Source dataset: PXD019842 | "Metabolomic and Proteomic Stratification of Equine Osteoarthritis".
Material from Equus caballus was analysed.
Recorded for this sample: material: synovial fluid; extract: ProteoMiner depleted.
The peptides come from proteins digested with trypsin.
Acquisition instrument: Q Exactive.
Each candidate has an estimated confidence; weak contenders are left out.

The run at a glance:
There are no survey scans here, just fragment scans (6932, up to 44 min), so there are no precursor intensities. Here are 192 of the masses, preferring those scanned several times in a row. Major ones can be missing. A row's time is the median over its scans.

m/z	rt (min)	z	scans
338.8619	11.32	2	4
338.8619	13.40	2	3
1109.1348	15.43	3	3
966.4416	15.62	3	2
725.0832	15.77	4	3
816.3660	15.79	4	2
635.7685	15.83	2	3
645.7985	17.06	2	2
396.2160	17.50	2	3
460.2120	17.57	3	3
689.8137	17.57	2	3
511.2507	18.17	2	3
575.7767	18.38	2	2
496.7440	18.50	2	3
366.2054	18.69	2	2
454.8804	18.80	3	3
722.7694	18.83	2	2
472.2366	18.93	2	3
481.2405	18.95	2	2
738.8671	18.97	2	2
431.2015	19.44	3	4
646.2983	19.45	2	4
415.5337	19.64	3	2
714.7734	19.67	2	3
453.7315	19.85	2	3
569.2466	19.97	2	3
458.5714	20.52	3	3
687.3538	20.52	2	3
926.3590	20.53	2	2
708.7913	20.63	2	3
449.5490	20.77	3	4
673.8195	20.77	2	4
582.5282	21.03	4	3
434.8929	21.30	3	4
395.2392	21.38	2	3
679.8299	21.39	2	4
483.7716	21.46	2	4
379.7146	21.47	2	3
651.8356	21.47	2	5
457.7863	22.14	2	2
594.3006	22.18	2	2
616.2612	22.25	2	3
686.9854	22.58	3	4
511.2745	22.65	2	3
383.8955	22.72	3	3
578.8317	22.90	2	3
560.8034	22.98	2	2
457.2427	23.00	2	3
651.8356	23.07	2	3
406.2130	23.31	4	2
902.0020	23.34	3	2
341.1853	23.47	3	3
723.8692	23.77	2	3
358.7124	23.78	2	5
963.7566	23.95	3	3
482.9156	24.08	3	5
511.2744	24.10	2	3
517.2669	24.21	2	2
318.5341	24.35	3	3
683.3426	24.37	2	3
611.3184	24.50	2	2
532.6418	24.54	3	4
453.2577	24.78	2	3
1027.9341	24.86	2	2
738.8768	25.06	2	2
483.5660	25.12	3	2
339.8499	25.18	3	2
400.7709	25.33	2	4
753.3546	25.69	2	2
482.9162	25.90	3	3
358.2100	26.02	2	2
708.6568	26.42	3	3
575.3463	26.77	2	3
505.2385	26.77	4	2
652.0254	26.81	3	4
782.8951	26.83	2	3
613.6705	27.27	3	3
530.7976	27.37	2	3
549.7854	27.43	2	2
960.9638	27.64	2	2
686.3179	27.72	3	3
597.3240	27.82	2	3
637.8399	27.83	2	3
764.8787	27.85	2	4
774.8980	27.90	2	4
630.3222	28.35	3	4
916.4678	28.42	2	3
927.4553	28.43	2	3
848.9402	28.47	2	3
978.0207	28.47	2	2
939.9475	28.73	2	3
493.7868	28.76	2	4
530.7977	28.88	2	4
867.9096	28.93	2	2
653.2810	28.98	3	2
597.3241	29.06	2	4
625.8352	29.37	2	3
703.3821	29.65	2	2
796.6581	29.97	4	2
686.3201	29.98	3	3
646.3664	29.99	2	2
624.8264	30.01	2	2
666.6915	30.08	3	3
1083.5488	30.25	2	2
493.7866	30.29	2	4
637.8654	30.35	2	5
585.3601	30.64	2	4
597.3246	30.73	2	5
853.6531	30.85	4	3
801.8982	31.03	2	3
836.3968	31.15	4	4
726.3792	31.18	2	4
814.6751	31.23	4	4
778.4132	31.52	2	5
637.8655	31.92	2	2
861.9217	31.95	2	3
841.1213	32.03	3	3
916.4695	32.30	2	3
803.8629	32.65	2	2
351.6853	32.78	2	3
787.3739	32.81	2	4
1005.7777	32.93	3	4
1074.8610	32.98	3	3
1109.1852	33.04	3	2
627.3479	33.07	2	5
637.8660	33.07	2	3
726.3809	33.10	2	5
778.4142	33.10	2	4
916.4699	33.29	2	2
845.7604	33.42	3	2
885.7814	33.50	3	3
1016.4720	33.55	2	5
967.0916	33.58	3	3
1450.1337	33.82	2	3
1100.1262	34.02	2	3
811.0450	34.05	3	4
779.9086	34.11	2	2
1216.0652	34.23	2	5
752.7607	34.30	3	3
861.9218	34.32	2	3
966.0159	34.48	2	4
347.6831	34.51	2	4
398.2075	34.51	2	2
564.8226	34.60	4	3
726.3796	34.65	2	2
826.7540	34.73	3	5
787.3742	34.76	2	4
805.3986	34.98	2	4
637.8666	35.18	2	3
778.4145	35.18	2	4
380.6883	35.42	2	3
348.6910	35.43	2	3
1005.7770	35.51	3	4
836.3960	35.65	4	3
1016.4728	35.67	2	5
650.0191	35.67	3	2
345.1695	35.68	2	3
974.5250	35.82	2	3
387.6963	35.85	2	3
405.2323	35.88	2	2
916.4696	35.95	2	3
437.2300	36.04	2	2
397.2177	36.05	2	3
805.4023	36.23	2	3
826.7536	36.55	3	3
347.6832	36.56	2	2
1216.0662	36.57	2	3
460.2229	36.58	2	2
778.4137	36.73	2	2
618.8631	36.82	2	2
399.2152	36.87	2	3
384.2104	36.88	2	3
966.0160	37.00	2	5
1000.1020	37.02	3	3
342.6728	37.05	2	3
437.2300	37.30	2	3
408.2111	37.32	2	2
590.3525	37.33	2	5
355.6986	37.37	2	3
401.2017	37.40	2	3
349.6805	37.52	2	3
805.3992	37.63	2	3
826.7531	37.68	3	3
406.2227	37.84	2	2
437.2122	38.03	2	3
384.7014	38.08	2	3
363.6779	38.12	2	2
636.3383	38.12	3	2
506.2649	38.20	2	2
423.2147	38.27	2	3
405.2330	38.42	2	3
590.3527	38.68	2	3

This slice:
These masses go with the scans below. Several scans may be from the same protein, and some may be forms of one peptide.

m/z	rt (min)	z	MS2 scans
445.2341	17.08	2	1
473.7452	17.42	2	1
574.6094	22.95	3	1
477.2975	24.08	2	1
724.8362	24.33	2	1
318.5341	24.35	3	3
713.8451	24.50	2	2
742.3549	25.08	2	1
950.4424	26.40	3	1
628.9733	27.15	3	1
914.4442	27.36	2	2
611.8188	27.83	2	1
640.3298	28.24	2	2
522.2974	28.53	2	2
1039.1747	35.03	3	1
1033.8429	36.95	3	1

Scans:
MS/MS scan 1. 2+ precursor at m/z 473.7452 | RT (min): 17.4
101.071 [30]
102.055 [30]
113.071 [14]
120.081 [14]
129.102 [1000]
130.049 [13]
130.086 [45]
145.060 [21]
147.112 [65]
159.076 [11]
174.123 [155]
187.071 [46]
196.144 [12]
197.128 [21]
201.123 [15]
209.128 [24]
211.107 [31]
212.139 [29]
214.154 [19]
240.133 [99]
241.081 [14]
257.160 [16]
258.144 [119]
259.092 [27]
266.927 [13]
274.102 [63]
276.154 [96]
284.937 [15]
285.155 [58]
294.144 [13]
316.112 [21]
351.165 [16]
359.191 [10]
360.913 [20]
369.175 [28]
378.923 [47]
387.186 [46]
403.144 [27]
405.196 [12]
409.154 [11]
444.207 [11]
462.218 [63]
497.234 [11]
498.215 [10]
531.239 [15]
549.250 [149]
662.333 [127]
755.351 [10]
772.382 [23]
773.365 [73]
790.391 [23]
Proposed peptide: (+57.02)-VQLSGEEK, probability 90%
Protein: Hemoglobin subunit beta (HBB, P02062) (or a close relative)
Peak assignments: 101.071 = Q immonium, 102.055 = E immonium, 129.102 = a(1), 130.086 = y(1)-NH3, 145.060 = int SG, 147.112 = y(1), 159.076 = int GE-CO, 187.071 = int GE, 201.123 = int LS, 241.081 = int EE-H2O, 257.160 = a(2), 258.144 = y(2)-H2O, 259.092 = int EE, 274.102 = int SGE, 276.154 = y(2), 285.155 = b(2), 316.112 = int GEE, 387.186 = y(3)-H2O, 403.144 = int SGEE, 405.196 = y(3), 444.207 = y(4)-H2O, 462.218 = y(4), 531.239 = y(5)-H2O, 549.250 = y(5), 662.333 = y(6), 772.382 = y(7)-H2O, 773.365 = y(7)-NH3, 790.391 = y(7)

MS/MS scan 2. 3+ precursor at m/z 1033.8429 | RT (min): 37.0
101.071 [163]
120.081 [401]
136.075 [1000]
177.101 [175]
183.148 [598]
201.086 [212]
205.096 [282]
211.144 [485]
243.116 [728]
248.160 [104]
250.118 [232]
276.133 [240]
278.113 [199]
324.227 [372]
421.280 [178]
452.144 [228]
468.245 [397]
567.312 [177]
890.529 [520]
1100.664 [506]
Proposed peptide: GFAEQFMYEYSINYGQAPLPLLVGYTK, probability 90%
Protein: Vitamin D-binding protein (GC, F6T0P6)
Peak assignments: 101.071 = Q immonium, 120.081 = F immonium, 136.075 = Y immonium, 177.101 = a(2), 183.148 = int PL-CO, 201.086 = int AE, 205.096 = b(2), 211.144 = int PL, 248.160 = y(2), 250.118 = int NY-CO, 276.133 = b(3), 278.113 = int NY, 324.227 = int LPL, 421.280 = int PLPL, 468.245 = y(4), 567.312 = y(5), 890.529 = y(8), 1100.664 = y(10)

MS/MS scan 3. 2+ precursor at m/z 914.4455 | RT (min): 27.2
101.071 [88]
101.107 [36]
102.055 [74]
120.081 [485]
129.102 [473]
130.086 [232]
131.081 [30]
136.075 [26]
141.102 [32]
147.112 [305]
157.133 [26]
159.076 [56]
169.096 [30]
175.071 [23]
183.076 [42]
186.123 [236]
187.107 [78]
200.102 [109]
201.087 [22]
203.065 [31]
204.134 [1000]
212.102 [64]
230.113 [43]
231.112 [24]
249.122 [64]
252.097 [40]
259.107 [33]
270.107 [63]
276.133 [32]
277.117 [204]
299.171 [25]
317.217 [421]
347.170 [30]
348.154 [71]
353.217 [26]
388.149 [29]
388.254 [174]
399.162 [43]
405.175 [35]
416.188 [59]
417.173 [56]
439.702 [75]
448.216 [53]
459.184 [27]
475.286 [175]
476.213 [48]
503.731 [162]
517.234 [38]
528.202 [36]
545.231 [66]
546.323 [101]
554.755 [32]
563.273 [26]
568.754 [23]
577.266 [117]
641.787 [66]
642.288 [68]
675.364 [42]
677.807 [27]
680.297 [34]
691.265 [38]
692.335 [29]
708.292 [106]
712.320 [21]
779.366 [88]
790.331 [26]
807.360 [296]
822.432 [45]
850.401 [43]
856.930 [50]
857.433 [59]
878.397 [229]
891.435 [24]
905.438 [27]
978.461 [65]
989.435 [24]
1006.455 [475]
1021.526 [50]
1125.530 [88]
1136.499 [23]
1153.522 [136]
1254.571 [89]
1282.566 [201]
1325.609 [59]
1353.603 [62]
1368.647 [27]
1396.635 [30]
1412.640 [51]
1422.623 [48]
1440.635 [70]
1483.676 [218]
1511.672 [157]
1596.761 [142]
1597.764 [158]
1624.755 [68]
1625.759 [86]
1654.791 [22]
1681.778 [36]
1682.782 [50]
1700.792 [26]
Proposed peptide: DSGREYVAQFEASALGK, probability 99%
Protein: Apolipoprotein A-I (APOA1, A0A9L0RR06)
Peak assignments: 101.071 = Q immonium, 101.107 = K immonium, 102.055 = E immonium, 120.081 = F immonium, 129.102 = y(1)-H2O, 130.086 = y(1)-NH3, 131.081 = int AS-CO, 136.075 = Y immonium, 147.112 = y(1), 159.076 = int AS, 175.071 = a(2), 183.076 = int EA-H2O, 186.123 = y(2)-H2O, 187.107 = y(2)-NH3, 200.102 = int AQ, 201.087 = int EA, 203.065 = b(2), 204.134 = y(2), 212.102 = int ASA-H2O, 230.113 = int ASA, 249.122 = int FE-CO, 259.107 = int FE-H2O, 276.133 = int QF, 277.117 = int FE, 299.171 = int VAQ, 317.217 = y(3), 347.170 = int AQF, 348.154 = int FEA, 388.254 = y(4), 399.162 = b(4)-NH3, 405.175 = int QFE, 416.188 = b(4), 439.702 = b(8)++, 475.286 = y(5), 476.213 = int AQFE, 503.731 = b(9)++, 517.234 = a(5), 528.202 = b(5)-NH3, 545.231 = b(5), 546.323 = y(6), 568.754 = b(10)-NH3++, 577.266 = b(10)++, 641.787 = b(11)++, 642.288 = b(11)++ isotope, 675.364 = y(7), 680.297 = a(6), 691.265 = b(6)-NH3, 708.292 = b(6), 779.366 = a(7), 790.331 = b(7)-NH3, 807.360 = b(7), 822.432 = y(8), 850.401 = a(8), 856.930 = y(16)++, 857.433 = y(16)++ isotope, 878.397 = b(8), 905.438 = precursor-H2O++, 978.461 = a(9), 989.435 = b(9)-NH3, 1006.455 = b(9), 1021.526 = y(10), 1125.530 = a(10), 1136.499 = b(10)-NH3, 1153.522 = b(10), 1254.571 = a(11), 1282.566 = b(11), 1325.609 = a(12), 1353.603 = b(12), 1412.640 = a(13), 1422.623 = b(13)-H2O, 1440.635 = b(13), 1483.676 = a(14), 1511.672 = b(14), 1596.761 = a(15), 1597.764 = a(15) isotope, 1624.755 = b(15), 1625.759 = b(15) isotope, 1681.778 = b(16), 1682.782 = b(16) isotope

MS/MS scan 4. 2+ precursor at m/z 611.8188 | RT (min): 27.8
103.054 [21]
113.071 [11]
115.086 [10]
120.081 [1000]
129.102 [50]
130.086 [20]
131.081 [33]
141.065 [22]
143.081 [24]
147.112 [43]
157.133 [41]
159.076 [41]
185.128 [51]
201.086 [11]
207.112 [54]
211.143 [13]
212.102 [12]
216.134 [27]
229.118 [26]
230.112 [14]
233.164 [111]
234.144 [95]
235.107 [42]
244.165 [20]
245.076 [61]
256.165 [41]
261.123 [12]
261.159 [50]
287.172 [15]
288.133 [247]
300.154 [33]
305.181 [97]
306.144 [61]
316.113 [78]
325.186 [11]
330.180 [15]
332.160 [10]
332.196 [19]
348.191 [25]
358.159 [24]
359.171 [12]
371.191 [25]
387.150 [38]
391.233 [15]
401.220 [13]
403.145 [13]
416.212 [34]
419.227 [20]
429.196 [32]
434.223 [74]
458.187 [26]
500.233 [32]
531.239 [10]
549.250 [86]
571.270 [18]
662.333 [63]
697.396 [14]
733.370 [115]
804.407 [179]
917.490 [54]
Proposed peptide: ASFLAAIDEASK, probability 99%
Protein: Apolipoprotein A-I (APOA1, A0A9L0RR06)
Peak assignments: 115.086 = int AA-CO, 120.081 = F immonium, 129.102 = y(1)-H2O, 130.086 = y(1)-NH3, 131.081 = a(2), 141.065 = b(2)-H2O, 143.081 = int AA, 147.112 = y(1), 157.133 = int LA-CO, 159.076 = b(2), 185.128 = int LA, 201.086 = int EA, 207.112 = int SF-CO, 216.134 = y(2)-H2O, 229.118 = int ID, 233.164 = int FL-CO, 234.144 = y(2), 235.107 = int SF, 245.076 = int DE, 256.165 = int LAA, 261.159 = int FL, 287.172 = y(3)-H2O, 288.133 = b(3)-H2O, 300.154 = int AID, 305.181 = y(3), 306.144 = b(3), 316.113 = int DEA, 330.180 = int SFL-H2O, 332.196 = int FLA, 348.191 = int SFL, 358.159 = int IDE, 371.191 = int AAID, 391.233 = a(4), 401.220 = b(4)-H2O, 403.145 = int DEAS, 416.212 = y(4)-H2O, 419.227 = b(4), 429.196 = int AIDE, 434.223 = y(4), 531.239 = y(5)-H2O, 549.250 = y(5), 662.333 = y(6), 733.370 = y(7), 804.407 = y(8), 917.490 = y(9)

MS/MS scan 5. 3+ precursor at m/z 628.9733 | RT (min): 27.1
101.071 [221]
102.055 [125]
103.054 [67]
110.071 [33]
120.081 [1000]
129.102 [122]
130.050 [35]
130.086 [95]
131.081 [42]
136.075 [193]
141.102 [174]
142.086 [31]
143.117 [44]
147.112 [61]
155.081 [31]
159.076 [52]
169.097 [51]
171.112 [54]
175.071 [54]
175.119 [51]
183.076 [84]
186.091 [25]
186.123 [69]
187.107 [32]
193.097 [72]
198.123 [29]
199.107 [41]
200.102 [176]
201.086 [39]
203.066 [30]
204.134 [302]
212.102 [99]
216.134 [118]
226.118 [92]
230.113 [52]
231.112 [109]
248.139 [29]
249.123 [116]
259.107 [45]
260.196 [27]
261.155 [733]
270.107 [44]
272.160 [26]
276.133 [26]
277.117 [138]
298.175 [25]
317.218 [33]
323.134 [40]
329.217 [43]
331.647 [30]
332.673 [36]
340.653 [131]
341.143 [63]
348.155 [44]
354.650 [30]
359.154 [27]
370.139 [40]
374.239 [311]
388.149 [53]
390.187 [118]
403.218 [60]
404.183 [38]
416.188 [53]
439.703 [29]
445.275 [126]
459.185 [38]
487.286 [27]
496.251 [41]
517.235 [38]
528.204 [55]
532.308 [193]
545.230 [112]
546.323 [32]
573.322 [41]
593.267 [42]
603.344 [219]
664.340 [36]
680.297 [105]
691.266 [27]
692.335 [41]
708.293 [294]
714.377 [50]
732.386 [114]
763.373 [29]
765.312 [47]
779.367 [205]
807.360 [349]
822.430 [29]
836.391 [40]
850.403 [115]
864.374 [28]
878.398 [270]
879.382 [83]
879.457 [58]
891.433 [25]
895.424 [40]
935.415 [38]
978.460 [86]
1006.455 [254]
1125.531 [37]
Proposed peptide: unidentified

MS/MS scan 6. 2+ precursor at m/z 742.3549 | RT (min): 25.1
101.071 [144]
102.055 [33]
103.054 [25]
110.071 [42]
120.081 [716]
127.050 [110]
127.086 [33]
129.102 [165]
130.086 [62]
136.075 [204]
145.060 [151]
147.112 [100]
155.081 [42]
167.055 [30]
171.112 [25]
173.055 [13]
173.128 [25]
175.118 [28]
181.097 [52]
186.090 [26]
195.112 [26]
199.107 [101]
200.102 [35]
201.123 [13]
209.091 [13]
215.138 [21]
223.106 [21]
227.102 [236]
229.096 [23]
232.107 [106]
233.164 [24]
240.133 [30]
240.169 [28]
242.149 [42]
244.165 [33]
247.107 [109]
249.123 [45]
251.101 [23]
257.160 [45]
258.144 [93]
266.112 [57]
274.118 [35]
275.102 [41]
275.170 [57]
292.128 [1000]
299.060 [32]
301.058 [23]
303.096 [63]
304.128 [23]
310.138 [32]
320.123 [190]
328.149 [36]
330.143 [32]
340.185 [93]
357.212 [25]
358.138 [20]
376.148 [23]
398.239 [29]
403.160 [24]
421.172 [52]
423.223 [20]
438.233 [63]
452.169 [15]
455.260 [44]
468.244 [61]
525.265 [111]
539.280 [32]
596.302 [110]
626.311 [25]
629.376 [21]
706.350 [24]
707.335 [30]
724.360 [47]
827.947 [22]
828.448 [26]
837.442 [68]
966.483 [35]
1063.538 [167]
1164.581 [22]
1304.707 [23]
Proposed peptide: (+57.02)-DFTPELQASYQK, probability 85%; alternatively anything else, probability 15%
Protein: Hemoglobin subunit beta (HBB, P02062) (or a close relative)
Peak assignments: 101.071 = Q immonium, 102.055 = E immonium, 120.081 = F immonium, 129.102 = y(1)-H2O, 130.086 = y(1)-NH3, 136.075 = Y immonium, 145.060 = a(1), 147.112 = y(1), 171.112 = int TP-CO, 173.055 = b(1), 181.097 = int TP-H2O, 199.107 = int TP, 200.102 = int QA, 209.091 = int PE-H2O, 223.106 = int SY-CO, 227.102 = int PE, 242.149 = int LQ, 249.123 = int FT, 251.101 = int SY, 257.160 = y(2)-H2O, 258.144 = y(2)-NH3, 275.170 = y(2), 292.128 = a(2), 310.138 = int TPE-H2O, 320.123 = b(2), 328.149 = int TPE, 340.185 = int PEL, 403.160 = b(3)-H2O, 421.172 = b(3), 438.233 = y(3), 468.244 = int PELQ, 525.265 = y(4), 539.280 = int PELQA, 596.302 = y(5), 626.311 = int PELQAS, 706.350 = y(6)-H2O, 707.335 = y(6)-NH3, 724.360 = y(6), 837.442 = y(7), 966.483 = y(8), 1063.538 = y(9), 1164.581 = y(10)

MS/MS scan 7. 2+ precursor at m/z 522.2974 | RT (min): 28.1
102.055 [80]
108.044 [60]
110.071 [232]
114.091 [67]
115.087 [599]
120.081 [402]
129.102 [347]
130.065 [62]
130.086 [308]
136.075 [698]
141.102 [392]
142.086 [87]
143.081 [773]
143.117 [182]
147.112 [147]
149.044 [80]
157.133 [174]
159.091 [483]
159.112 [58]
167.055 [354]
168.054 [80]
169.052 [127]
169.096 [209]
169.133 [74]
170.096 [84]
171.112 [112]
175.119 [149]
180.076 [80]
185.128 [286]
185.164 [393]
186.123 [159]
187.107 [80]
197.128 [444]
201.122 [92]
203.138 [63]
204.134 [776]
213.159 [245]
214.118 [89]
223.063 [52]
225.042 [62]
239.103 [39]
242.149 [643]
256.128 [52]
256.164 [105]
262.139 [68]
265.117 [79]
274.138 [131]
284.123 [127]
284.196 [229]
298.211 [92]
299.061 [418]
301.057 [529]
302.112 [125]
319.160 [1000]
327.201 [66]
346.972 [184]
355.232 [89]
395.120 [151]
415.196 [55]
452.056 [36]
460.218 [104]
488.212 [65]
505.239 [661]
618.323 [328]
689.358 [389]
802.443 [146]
Proposed peptide: AAVLALWD(+57.02)K, probability 70%; alternatively anything else, probability 30%
Protein: Hemoglobin subunit beta (HBB, P02062) (or a close relative), if the peptide is right
Peak assignments: 115.087 = a(2), 129.102 = y(1)-H2O, 130.086 = y(1)-NH3, 143.081 = b(2), 147.112 = y(1), 159.091 = W immonium, 242.149 = b(3), 284.196 = int AVL, 298.211 = int LAL, 319.160 = y(2), 355.232 = b(4), 488.212 = y(3)-NH3, 505.239 = y(3), 618.323 = y(4), 689.358 = y(5), 802.443 = y(6)

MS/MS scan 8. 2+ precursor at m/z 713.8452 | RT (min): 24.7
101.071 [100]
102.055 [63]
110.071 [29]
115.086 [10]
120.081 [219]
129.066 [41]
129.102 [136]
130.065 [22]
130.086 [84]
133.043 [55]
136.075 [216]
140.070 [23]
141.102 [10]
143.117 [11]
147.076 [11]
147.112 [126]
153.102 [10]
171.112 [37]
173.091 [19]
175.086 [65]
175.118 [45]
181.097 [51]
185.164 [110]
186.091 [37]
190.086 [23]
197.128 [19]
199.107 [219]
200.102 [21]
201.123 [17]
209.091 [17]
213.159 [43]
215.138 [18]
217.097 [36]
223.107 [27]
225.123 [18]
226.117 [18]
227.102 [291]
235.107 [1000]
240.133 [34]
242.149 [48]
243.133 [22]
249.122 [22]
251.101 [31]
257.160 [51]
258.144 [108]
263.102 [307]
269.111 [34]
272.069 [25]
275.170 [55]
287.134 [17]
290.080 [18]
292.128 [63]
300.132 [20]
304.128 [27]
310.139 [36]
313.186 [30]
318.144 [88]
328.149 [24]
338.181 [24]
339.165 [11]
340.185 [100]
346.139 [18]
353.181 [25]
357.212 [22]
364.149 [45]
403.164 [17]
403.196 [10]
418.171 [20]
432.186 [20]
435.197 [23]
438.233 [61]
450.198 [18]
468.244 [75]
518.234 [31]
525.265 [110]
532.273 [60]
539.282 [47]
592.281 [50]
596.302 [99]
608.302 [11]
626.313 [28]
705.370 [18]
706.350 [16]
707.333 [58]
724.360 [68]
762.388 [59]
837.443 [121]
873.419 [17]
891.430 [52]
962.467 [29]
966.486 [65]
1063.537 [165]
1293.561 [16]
Relative to scan 6, the neutral mass is about 57.02 Da lighter. The peaks in common include scan 6's y(2), y(3), y(4), y(5), y(6), y(7), y(8) and y(9). Shifted by that mass: that scan's b(2) to 263.102, b(3) to 364.149.
Proposed peptide: DFTPELQASYQK, probability 99%
Protein: Hemoglobin subunit beta (HBB, P02062) (or a close relative)
Peak assignments: 101.071 = Q immonium, 102.055 = E immonium, 120.081 = F immonium, 129.102 = y(1)-H2O, 130.086 = y(1)-NH3, 136.075 = Y immonium, 147.112 = y(1), 171.112 = int TP-CO, 181.097 = int TP-H2O, 199.107 = int TP, 200.102 = int QA, 209.091 = int PE-H2O, 215.138 = int EL-CO, 223.107 = int SY-CO, 225.123 = int EL-H2O, 227.102 = int PE, 235.107 = a(2), 242.149 = int LQ, 243.133 = int EL, 249.122 = int FT, 251.101 = int SY, 257.160 = y(2)-H2O, 258.144 = y(2)-NH3, 263.102 = b(2), 275.170 = y(2), 287.134 = int QAS, 292.128 = int YQ, 310.139 = int TPE-H2O, 313.186 = int LQA, 328.149 = int TPE, 340.185 = int PEL, 346.139 = b(3)-H2O, 364.149 = b(3), 438.233 = y(3), 450.198 = int QASY, 468.244 = int PELQ, 525.265 = y(4), 532.273 = y(9)++, 539.282 = int PELQA, 596.302 = y(5), 626.313 = int PELQAS, 706.350 = y(6)-H2O, 707.333 = y(6)-NH3, 724.360 = y(6), 837.443 = y(7), 966.486 = y(8), 1063.537 = y(9)

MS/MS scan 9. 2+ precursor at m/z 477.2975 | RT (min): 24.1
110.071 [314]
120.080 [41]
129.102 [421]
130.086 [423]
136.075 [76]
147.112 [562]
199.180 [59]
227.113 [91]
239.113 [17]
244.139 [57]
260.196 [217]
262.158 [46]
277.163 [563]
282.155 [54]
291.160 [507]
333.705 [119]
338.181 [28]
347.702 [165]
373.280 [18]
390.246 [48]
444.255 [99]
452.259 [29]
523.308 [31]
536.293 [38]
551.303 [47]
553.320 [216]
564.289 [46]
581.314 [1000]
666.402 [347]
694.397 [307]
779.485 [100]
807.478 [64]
Proposed peptide: SRLSHLIK, probability 99%
Protein: Vitamin D-binding protein (GC, F6T0P6)
Peak assignments: 110.071 = H immonium, 129.102 = y(1)-H2O, 130.086 = y(1)-NH3, 147.112 = y(1), 227.113 = b(2)-NH3, 244.139 = b(2), 260.196 = y(2), 282.155 = b(5)-H2O++, 291.160 = b(5)++, 338.181 = int LSH, 347.702 = b(6)++, 373.280 = y(3), 444.255 = b(4), 553.320 = a(5), 564.289 = b(5)-NH3, 581.314 = b(5), 666.402 = a(6), 694.397 = b(6), 779.485 = a(7), 807.478 = b(7)

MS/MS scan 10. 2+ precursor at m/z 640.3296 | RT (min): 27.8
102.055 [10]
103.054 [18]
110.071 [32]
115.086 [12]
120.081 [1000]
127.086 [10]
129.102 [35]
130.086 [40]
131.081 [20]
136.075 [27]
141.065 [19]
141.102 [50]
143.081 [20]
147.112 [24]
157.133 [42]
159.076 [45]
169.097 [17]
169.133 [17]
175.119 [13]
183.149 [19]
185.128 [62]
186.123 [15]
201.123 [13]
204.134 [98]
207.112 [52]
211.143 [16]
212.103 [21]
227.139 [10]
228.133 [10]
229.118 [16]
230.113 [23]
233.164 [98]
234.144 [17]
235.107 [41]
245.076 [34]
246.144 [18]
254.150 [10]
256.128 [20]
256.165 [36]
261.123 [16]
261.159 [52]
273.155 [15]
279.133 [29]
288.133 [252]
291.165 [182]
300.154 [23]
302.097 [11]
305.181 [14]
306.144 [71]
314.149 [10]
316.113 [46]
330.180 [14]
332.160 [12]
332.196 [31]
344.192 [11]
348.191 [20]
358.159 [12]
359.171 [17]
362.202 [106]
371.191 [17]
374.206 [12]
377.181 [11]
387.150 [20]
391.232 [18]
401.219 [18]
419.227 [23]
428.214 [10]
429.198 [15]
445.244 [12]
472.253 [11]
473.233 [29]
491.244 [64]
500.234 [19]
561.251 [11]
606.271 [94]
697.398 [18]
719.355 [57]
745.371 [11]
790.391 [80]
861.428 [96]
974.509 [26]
Proposed peptide: ASFLAAIDEASK(+57.02), probability 15%; alternatively ASFLAAIDE(+57.02)ASK, probability 15%; alternatively anything else, probability 70%
Localization is not certain.
Protein: Apolipoprotein A-I (APOA1, A0A9L0RR06), if the peptide is right
Peak assignments (first sequence): 102.055 = E immonium, 115.086 = int AA-CO, 120.081 = F immonium, 131.081 = a(2), 141.065 = b(2)-H2O, 143.081 = int AA, 157.133 = int LA-CO, 159.076 = b(2), 185.128 = int LA, 186.123 = y(1)-H2O, 201.123 = int ID-CO, 204.134 = y(1), 207.112 = int SF-CO, 229.118 = int ID, 233.164 = int FL-CO, 235.107 = int SF, 245.076 = int DE, 256.165 = int LAA, 261.159 = int FL, 273.155 = y(2)-H2O, 288.133 = b(3)-H2O, 291.165 = y(2), 300.154 = int AID, 306.144 = b(3), 316.113 = int DEA, 330.180 = int SFL-H2O, 332.196 = int FLA, 344.192 = y(3)-H2O, 348.191 = int SFL, 358.159 = int IDE, 362.202 = y(3), 371.191 = int AAID, 391.232 = a(4), 401.219 = b(4)-H2O, 419.227 = b(4), 429.198 = int AIDE, 472.253 = b(5)-H2O, 473.233 = y(4)-H2O, 491.244 = y(4), 606.271 = y(5), 719.355 = y(6), 790.391 = y(7), 861.428 = y(8), 974.509 = y(9)

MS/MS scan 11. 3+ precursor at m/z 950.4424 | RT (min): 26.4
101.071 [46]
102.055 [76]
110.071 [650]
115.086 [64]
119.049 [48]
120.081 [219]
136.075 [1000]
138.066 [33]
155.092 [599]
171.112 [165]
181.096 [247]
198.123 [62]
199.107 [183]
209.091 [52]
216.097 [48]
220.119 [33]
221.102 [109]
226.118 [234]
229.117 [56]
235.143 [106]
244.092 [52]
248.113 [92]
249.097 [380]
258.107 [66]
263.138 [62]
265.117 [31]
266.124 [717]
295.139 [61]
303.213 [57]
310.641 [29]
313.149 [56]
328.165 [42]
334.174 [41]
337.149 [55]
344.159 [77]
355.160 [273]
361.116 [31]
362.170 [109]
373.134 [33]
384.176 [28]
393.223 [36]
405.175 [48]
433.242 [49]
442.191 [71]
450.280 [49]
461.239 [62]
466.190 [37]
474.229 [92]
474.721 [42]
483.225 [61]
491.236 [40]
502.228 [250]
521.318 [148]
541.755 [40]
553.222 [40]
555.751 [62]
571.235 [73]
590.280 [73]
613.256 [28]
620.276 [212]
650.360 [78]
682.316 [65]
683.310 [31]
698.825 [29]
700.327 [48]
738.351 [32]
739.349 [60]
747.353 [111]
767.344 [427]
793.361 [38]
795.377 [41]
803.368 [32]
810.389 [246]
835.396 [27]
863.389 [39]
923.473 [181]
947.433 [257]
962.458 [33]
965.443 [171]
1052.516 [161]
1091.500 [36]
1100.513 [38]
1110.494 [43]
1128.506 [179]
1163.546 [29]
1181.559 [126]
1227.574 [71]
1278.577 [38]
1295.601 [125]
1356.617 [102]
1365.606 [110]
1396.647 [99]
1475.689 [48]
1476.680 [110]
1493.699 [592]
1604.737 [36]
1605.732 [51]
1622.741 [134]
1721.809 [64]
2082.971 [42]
Proposed peptide: HQPQEFPTYVEPTNEEIC(+57.02)EAFRK, probability 99%
Protein: Vitamin D-binding protein (GC, F6T0P6)
Peak assignments: 101.071 = Q immonium, 102.055 = E immonium, 110.071 = H immonium, 120.081 = F immonium, 136.075 = Y immonium, 171.112 = int PT-CO, 181.096 = int PT-H2O, 198.123 = int QP-CO, 199.107 = int PT, 216.097 = int TN, 226.118 = int QP, 229.117 = int VE, 235.143 = int YV-CO, 244.092 = int NE, 248.113 = b(2)-H2O, 249.097 = b(2)-NH3, 258.107 = int QE, 263.138 = int YV, 265.117 = int TY, 266.124 = b(2), 295.139 = int PTN-H2O, 303.213 = y(2), 310.641 = b(5)++, 313.149 = int PTN, 337.149 = int PQE-H2O, 344.159 = int PTY-H2O, 355.160 = int PQE, 361.116 = int C(+57.02)EA, 362.170 = int PTY, 373.134 = int NEE, 384.176 = b(6)++, 405.175 = int QEF, 442.191 = int EPTN, 450.280 = y(3), 461.239 = int PTYV, 483.225 = b(8)++, 491.236 = b(4), 502.228 = int PQEF, 521.318 = y(4), 555.751 = b(9)-H2O++, 571.235 = int PTNEE, 590.280 = int PTYVE, 620.276 = b(5), 650.360 = y(5), 698.825 = y(11)++, 700.327 = int PQEFPT, 738.351 = y(12)-H2O++, 739.349 = a(6), 747.353 = y(12)++, 767.344 = b(6), 793.361 = y(6)-NH3, 803.368 = y(13)-NH3++, 810.389 = y(6), 923.473 = y(7), 947.433 = b(8)-H2O, 965.443 = b(8), 1052.516 = y(8), 1100.513 = a(9), 1110.494 = b(9)-H2O, 1128.506 = b(9), 1163.546 = y(9)-H2O, 1181.559 = y(9), 1227.574 = b(10), 1278.577 = y(10)-NH3, 1295.601 = y(10), 1356.617 = b(11), 1396.647 = y(11), 1475.689 = y(12)-H2O, 1476.680 = y(12)-NH3, 1493.699 = y(12), 1604.737 = y(13)-H2O, 1605.732 = y(13)-H2O isotope, 1622.741 = y(13), 1721.809 = y(14), 2082.971 = y(17)

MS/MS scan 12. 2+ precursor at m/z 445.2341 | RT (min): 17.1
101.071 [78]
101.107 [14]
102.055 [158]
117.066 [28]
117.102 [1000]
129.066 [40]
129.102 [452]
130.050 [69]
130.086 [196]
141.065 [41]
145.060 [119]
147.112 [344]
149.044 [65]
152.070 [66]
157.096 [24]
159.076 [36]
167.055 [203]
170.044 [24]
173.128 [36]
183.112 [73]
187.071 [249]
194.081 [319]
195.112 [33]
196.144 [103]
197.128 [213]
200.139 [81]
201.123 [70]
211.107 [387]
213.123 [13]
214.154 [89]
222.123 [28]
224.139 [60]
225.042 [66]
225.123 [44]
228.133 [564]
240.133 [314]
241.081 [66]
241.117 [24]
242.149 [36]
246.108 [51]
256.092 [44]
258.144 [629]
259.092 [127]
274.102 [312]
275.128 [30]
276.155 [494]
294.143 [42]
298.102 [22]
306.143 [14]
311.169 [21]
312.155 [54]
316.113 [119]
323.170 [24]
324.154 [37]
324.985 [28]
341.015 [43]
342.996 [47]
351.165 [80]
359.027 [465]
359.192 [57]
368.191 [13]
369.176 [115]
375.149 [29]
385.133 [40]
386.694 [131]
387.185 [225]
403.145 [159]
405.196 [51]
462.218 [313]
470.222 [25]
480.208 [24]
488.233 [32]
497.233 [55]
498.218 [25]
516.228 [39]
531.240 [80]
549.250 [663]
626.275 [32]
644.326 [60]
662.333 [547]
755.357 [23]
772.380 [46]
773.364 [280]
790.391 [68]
Relative to scan 1, this peptide measures about 57.02 Da lighter. Recurring here: that scan's y(1), y(2), y(3), y(4), y(5), y(6) and y(7). Moved by the same mass: scan 1's b(2) to 228.133.
Proposed peptide: VQLSGEEK, probability 99%
Protein: Hemoglobin subunit beta (HBB, P02062) (or a close relative)
Peak assignments: 101.071 = Q immonium, 101.107 = K immonium, 102.055 = E immonium, 117.066 = int SG-CO, 129.102 = y(1)-H2O, 130.086 = y(1)-NH3, 145.060 = int SG, 147.112 = y(1), 159.076 = int GE-CO, 173.128 = int LS-CO, 183.112 = int LS-H2O, 187.071 = int GE, 200.139 = a(2), 201.123 = int LS, 211.107 = b(2)-NH3, 214.154 = int QL-CO, 228.133 = b(2), 241.081 = int EE-H2O, 242.149 = int QL, 256.092 = int SGE-H2O, 258.144 = y(2)-H2O, 259.092 = int EE, 274.102 = int SGE, 275.128 = y(5)++, 276.155 = y(2), 298.102 = int GEE-H2O, 316.113 = int GEE, 386.694 = y(7)-H2O++, 387.185 = y(3)-H2O, 403.145 = int SGEE, 405.196 = y(3), 462.218 = y(4), 531.240 = y(5)-H2O, 549.250 = y(5), 644.326 = y(6)-H2O, 662.333 = y(6), 772.380 = y(7)-H2O, 773.364 = y(7)-NH3, 790.391 = y(7)

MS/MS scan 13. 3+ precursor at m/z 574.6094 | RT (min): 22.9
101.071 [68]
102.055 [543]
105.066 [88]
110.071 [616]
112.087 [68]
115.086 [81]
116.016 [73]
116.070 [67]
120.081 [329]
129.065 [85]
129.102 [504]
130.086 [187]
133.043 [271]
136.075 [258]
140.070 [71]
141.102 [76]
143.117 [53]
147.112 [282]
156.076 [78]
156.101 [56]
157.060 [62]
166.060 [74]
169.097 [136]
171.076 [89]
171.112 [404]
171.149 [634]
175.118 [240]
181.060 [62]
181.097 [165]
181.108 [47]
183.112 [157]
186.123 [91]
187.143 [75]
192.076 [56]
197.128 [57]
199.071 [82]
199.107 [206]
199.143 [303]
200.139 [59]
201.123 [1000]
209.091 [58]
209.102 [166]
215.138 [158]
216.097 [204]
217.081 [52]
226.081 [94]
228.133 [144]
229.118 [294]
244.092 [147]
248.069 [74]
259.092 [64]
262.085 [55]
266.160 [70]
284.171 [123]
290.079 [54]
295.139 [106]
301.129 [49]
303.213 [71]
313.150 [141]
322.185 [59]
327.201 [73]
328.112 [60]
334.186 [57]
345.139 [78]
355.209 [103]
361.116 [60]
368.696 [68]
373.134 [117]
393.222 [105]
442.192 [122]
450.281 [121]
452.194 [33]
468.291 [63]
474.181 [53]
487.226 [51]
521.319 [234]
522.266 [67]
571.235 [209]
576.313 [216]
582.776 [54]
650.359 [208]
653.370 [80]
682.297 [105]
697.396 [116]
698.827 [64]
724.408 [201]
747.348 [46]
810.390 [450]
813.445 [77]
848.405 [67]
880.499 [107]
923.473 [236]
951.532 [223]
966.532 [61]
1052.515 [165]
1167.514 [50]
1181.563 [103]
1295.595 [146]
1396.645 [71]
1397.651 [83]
Relative to scan 11, this peptide measures about 1127.50 Da lighter. The peaks in common include scan 11's y(6), y(7), y(8), y(9), y(10), y(11), y(11)++ and y(12)++. Moved by the same mass: that scan's b(11) to 229.118 (b(2) here).
Proposed peptide: VEPTNEEIC(+57.02)EAFRK, probability 99%
Protein: Vitamin D-binding protein (GC, F6T0P6)
Peak assignments: 102.055 = E immonium, 112.087 = R-NH3 immonium, 120.081 = F immonium, 129.102 = y(1)-H2O, 130.086 = y(1)-NH3, 133.043 = C(cam) immonium, 147.112 = y(1), 201.123 = a(2), 229.118 = b(2), 295.139 = int PTN-H2O, 303.213 = y(2), 313.150 = int PTN, 345.139 = int TNE, 361.116 = int C(+57.02)EA, 373.134 = int NEE, 442.192 = int EPTN, 450.281 = y(3), 474.181 = int TNEE, 521.319 = y(4), 571.235 = int PTNEE, 650.359 = y(5), 698.827 = y(11)++, 747.348 = y(12)++, 810.390 = y(6), 923.473 = y(7), 1052.515 = y(8), 1181.563 = y(9), 1295.595 = y(10), 1396.645 = y(11), 1397.651 = y(11) isotope

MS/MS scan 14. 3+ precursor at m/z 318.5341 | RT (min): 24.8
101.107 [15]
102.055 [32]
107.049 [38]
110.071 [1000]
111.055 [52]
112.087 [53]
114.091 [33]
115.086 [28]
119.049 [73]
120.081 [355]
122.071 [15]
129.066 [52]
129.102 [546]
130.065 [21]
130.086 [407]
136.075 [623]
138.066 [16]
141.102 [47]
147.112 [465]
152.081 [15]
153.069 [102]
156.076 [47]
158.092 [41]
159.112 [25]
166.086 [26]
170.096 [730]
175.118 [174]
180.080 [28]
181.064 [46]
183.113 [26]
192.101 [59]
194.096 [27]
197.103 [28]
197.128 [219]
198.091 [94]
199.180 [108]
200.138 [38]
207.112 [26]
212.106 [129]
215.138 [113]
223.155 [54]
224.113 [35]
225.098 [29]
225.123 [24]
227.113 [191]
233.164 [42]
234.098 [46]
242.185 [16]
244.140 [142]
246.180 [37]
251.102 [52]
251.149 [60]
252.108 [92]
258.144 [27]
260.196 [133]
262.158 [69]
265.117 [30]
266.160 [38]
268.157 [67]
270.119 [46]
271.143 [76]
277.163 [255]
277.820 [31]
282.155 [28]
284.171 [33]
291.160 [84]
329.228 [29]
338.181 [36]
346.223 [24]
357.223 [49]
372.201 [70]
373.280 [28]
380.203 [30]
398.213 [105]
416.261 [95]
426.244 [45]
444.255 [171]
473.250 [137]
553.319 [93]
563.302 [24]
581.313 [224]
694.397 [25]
The same neutral mass as scan 9, in a different charge state. Shared peaks include that scan's b(2), b(4), b(5), b(5)++, b(6), y(1), y(2) and y(3).
Proposed peptide: SRLSHLIK, probability 99%
Protein: Vitamin D-binding protein (GC, F6T0P6)
Peak assignments: 101.107 = K immonium, 110.071 = H immonium, 112.087 = R-NH3 immonium, 129.102 = y(1)-H2O, 130.086 = y(1)-NH3, 147.112 = y(1), 227.113 = b(2)-NH3, 242.185 = y(2)-H2O, 244.140 = b(2), 260.196 = y(2), 282.155 = b(5)-H2O++, 291.160 = b(5)++, 329.228 = a(3), 338.181 = int LSH, 357.223 = b(3), 373.280 = y(3), 416.261 = a(4), 426.244 = b(4)-H2O, 444.255 = b(4), 553.319 = a(5), 563.302 = b(5)-H2O, 581.313 = b(5), 694.397 = b(6)

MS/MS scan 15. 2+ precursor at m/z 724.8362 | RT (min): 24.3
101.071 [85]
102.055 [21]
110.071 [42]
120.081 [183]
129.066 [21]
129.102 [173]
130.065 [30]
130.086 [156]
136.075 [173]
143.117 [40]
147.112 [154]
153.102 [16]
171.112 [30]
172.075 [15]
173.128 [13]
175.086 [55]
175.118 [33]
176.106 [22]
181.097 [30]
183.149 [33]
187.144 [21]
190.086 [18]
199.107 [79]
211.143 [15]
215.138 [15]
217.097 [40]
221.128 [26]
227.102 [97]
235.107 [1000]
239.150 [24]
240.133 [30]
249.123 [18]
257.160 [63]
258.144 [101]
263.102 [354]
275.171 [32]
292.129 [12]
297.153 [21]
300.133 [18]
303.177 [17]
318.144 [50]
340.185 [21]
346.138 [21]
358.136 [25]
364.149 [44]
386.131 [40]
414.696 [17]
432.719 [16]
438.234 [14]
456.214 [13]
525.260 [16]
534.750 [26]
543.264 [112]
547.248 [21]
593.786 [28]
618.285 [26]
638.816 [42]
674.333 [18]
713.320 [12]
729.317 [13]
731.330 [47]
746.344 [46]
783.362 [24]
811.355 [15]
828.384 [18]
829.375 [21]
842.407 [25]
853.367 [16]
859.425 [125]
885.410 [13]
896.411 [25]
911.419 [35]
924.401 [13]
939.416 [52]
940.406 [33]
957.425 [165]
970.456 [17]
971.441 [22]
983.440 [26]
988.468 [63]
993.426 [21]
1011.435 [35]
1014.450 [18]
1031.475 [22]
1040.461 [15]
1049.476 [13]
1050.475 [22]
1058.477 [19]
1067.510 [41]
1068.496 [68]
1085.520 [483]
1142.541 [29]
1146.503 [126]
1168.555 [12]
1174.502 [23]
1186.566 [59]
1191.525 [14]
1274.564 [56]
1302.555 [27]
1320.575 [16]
Proposed peptide: no confident match

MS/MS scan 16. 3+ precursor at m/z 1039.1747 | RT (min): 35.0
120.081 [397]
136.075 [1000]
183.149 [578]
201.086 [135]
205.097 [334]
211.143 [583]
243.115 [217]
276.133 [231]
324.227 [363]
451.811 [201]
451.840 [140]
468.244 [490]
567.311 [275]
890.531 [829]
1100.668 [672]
Against scan 2, this peptide measures about 16.00 Da heavier. Recurring here: scan 2's b(2), b(3), y(4), y(5), y(8) and y(10).
Proposed peptide: GFAEQFM(+15.99)YEYSINYGQAPLPLLVGYTK, probability 60%; alternatively anything else, probability 40%
Protein: Vitamin D-binding protein (GC, F6T0P6), if the peptide is right
Peak assignments: 120.081 = F immonium, 136.075 = Y immonium, 183.149 = int PL-CO, 201.086 = int AE, 205.097 = b(2), 211.143 = int PL, 276.133 = b(3), 324.227 = int LPL, 468.244 = y(4), 567.311 = y(5), 890.531 = y(8), 1100.668 = y(10)

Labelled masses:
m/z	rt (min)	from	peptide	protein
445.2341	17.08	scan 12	VQLSGEEK	HBB (or a close relative)
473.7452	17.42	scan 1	(+57.02)-VQLSGEEK	HBB (or a close relative)
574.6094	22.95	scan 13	VEPTNEEIC(+57.02)EAFRK	Vitamin D-binding protein (F6T0P6)
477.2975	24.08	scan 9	SRLSHLIK	Vitamin D-binding protein (F6T0P6)
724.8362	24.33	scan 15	no label	-
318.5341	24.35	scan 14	SRLSHLIK	Vitamin D-binding protein (F6T0P6)
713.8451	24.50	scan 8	DFTPELQASYQK	HBB (or a close relative)
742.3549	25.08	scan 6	(+57.02)-DFTPELQASYQK	HBB (or a close relative)
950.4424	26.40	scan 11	HQPQEFPTYVEPTNEEIC(+57.02)EAFRK	Vitamin D-binding protein (F6T0P6)
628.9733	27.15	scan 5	no label	-
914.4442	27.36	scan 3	DSGREYVAQFEASALGK	APOA1
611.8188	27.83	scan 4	ASFLAAIDEASK	APOA1
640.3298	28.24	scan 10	ASFLAAIDEASK(+57.02) (only a guess)	APOA1, if the peptide is right
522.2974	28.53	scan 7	AAVLALWD(+57.02)K (uncertain)	HBB (or a close relative), if the peptide is right
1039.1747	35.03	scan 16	GFAEQFM(+15.99)YEYSINYGQAPLPLLVGYTK (uncertain)	Vitamin D-binding protein (F6T0P6), if the peptide is right
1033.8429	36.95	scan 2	GFAEQFMYEYSINYGQAPLPLLVGYTK	Vitamin D-binding protein (F6T0P6)

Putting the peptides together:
- Scans 1, 6, 8 and 12: 2 peptides of Hemoglobin subunit beta (HBB, P02062). These scans cover residues 1-8 and 121-132 of its 146 residues. Scan 7 may belong here too.
- Scans 2, 9, 11, 13 and 14: 4 peptides of Vitamin D-binding protein (GC, F6T0P6). These scans cover residues 142-164, 168-194 and 245-252 of its 488 residues. Scan 16 may belong here too.
- Scans 3 and 4: 2 peptides of Apolipoprotein A-I (APOA1, A0A9L0RR06). These scans cover residues 47-63 and 235-246 of its 251 residues. Scan 10 may belong here too.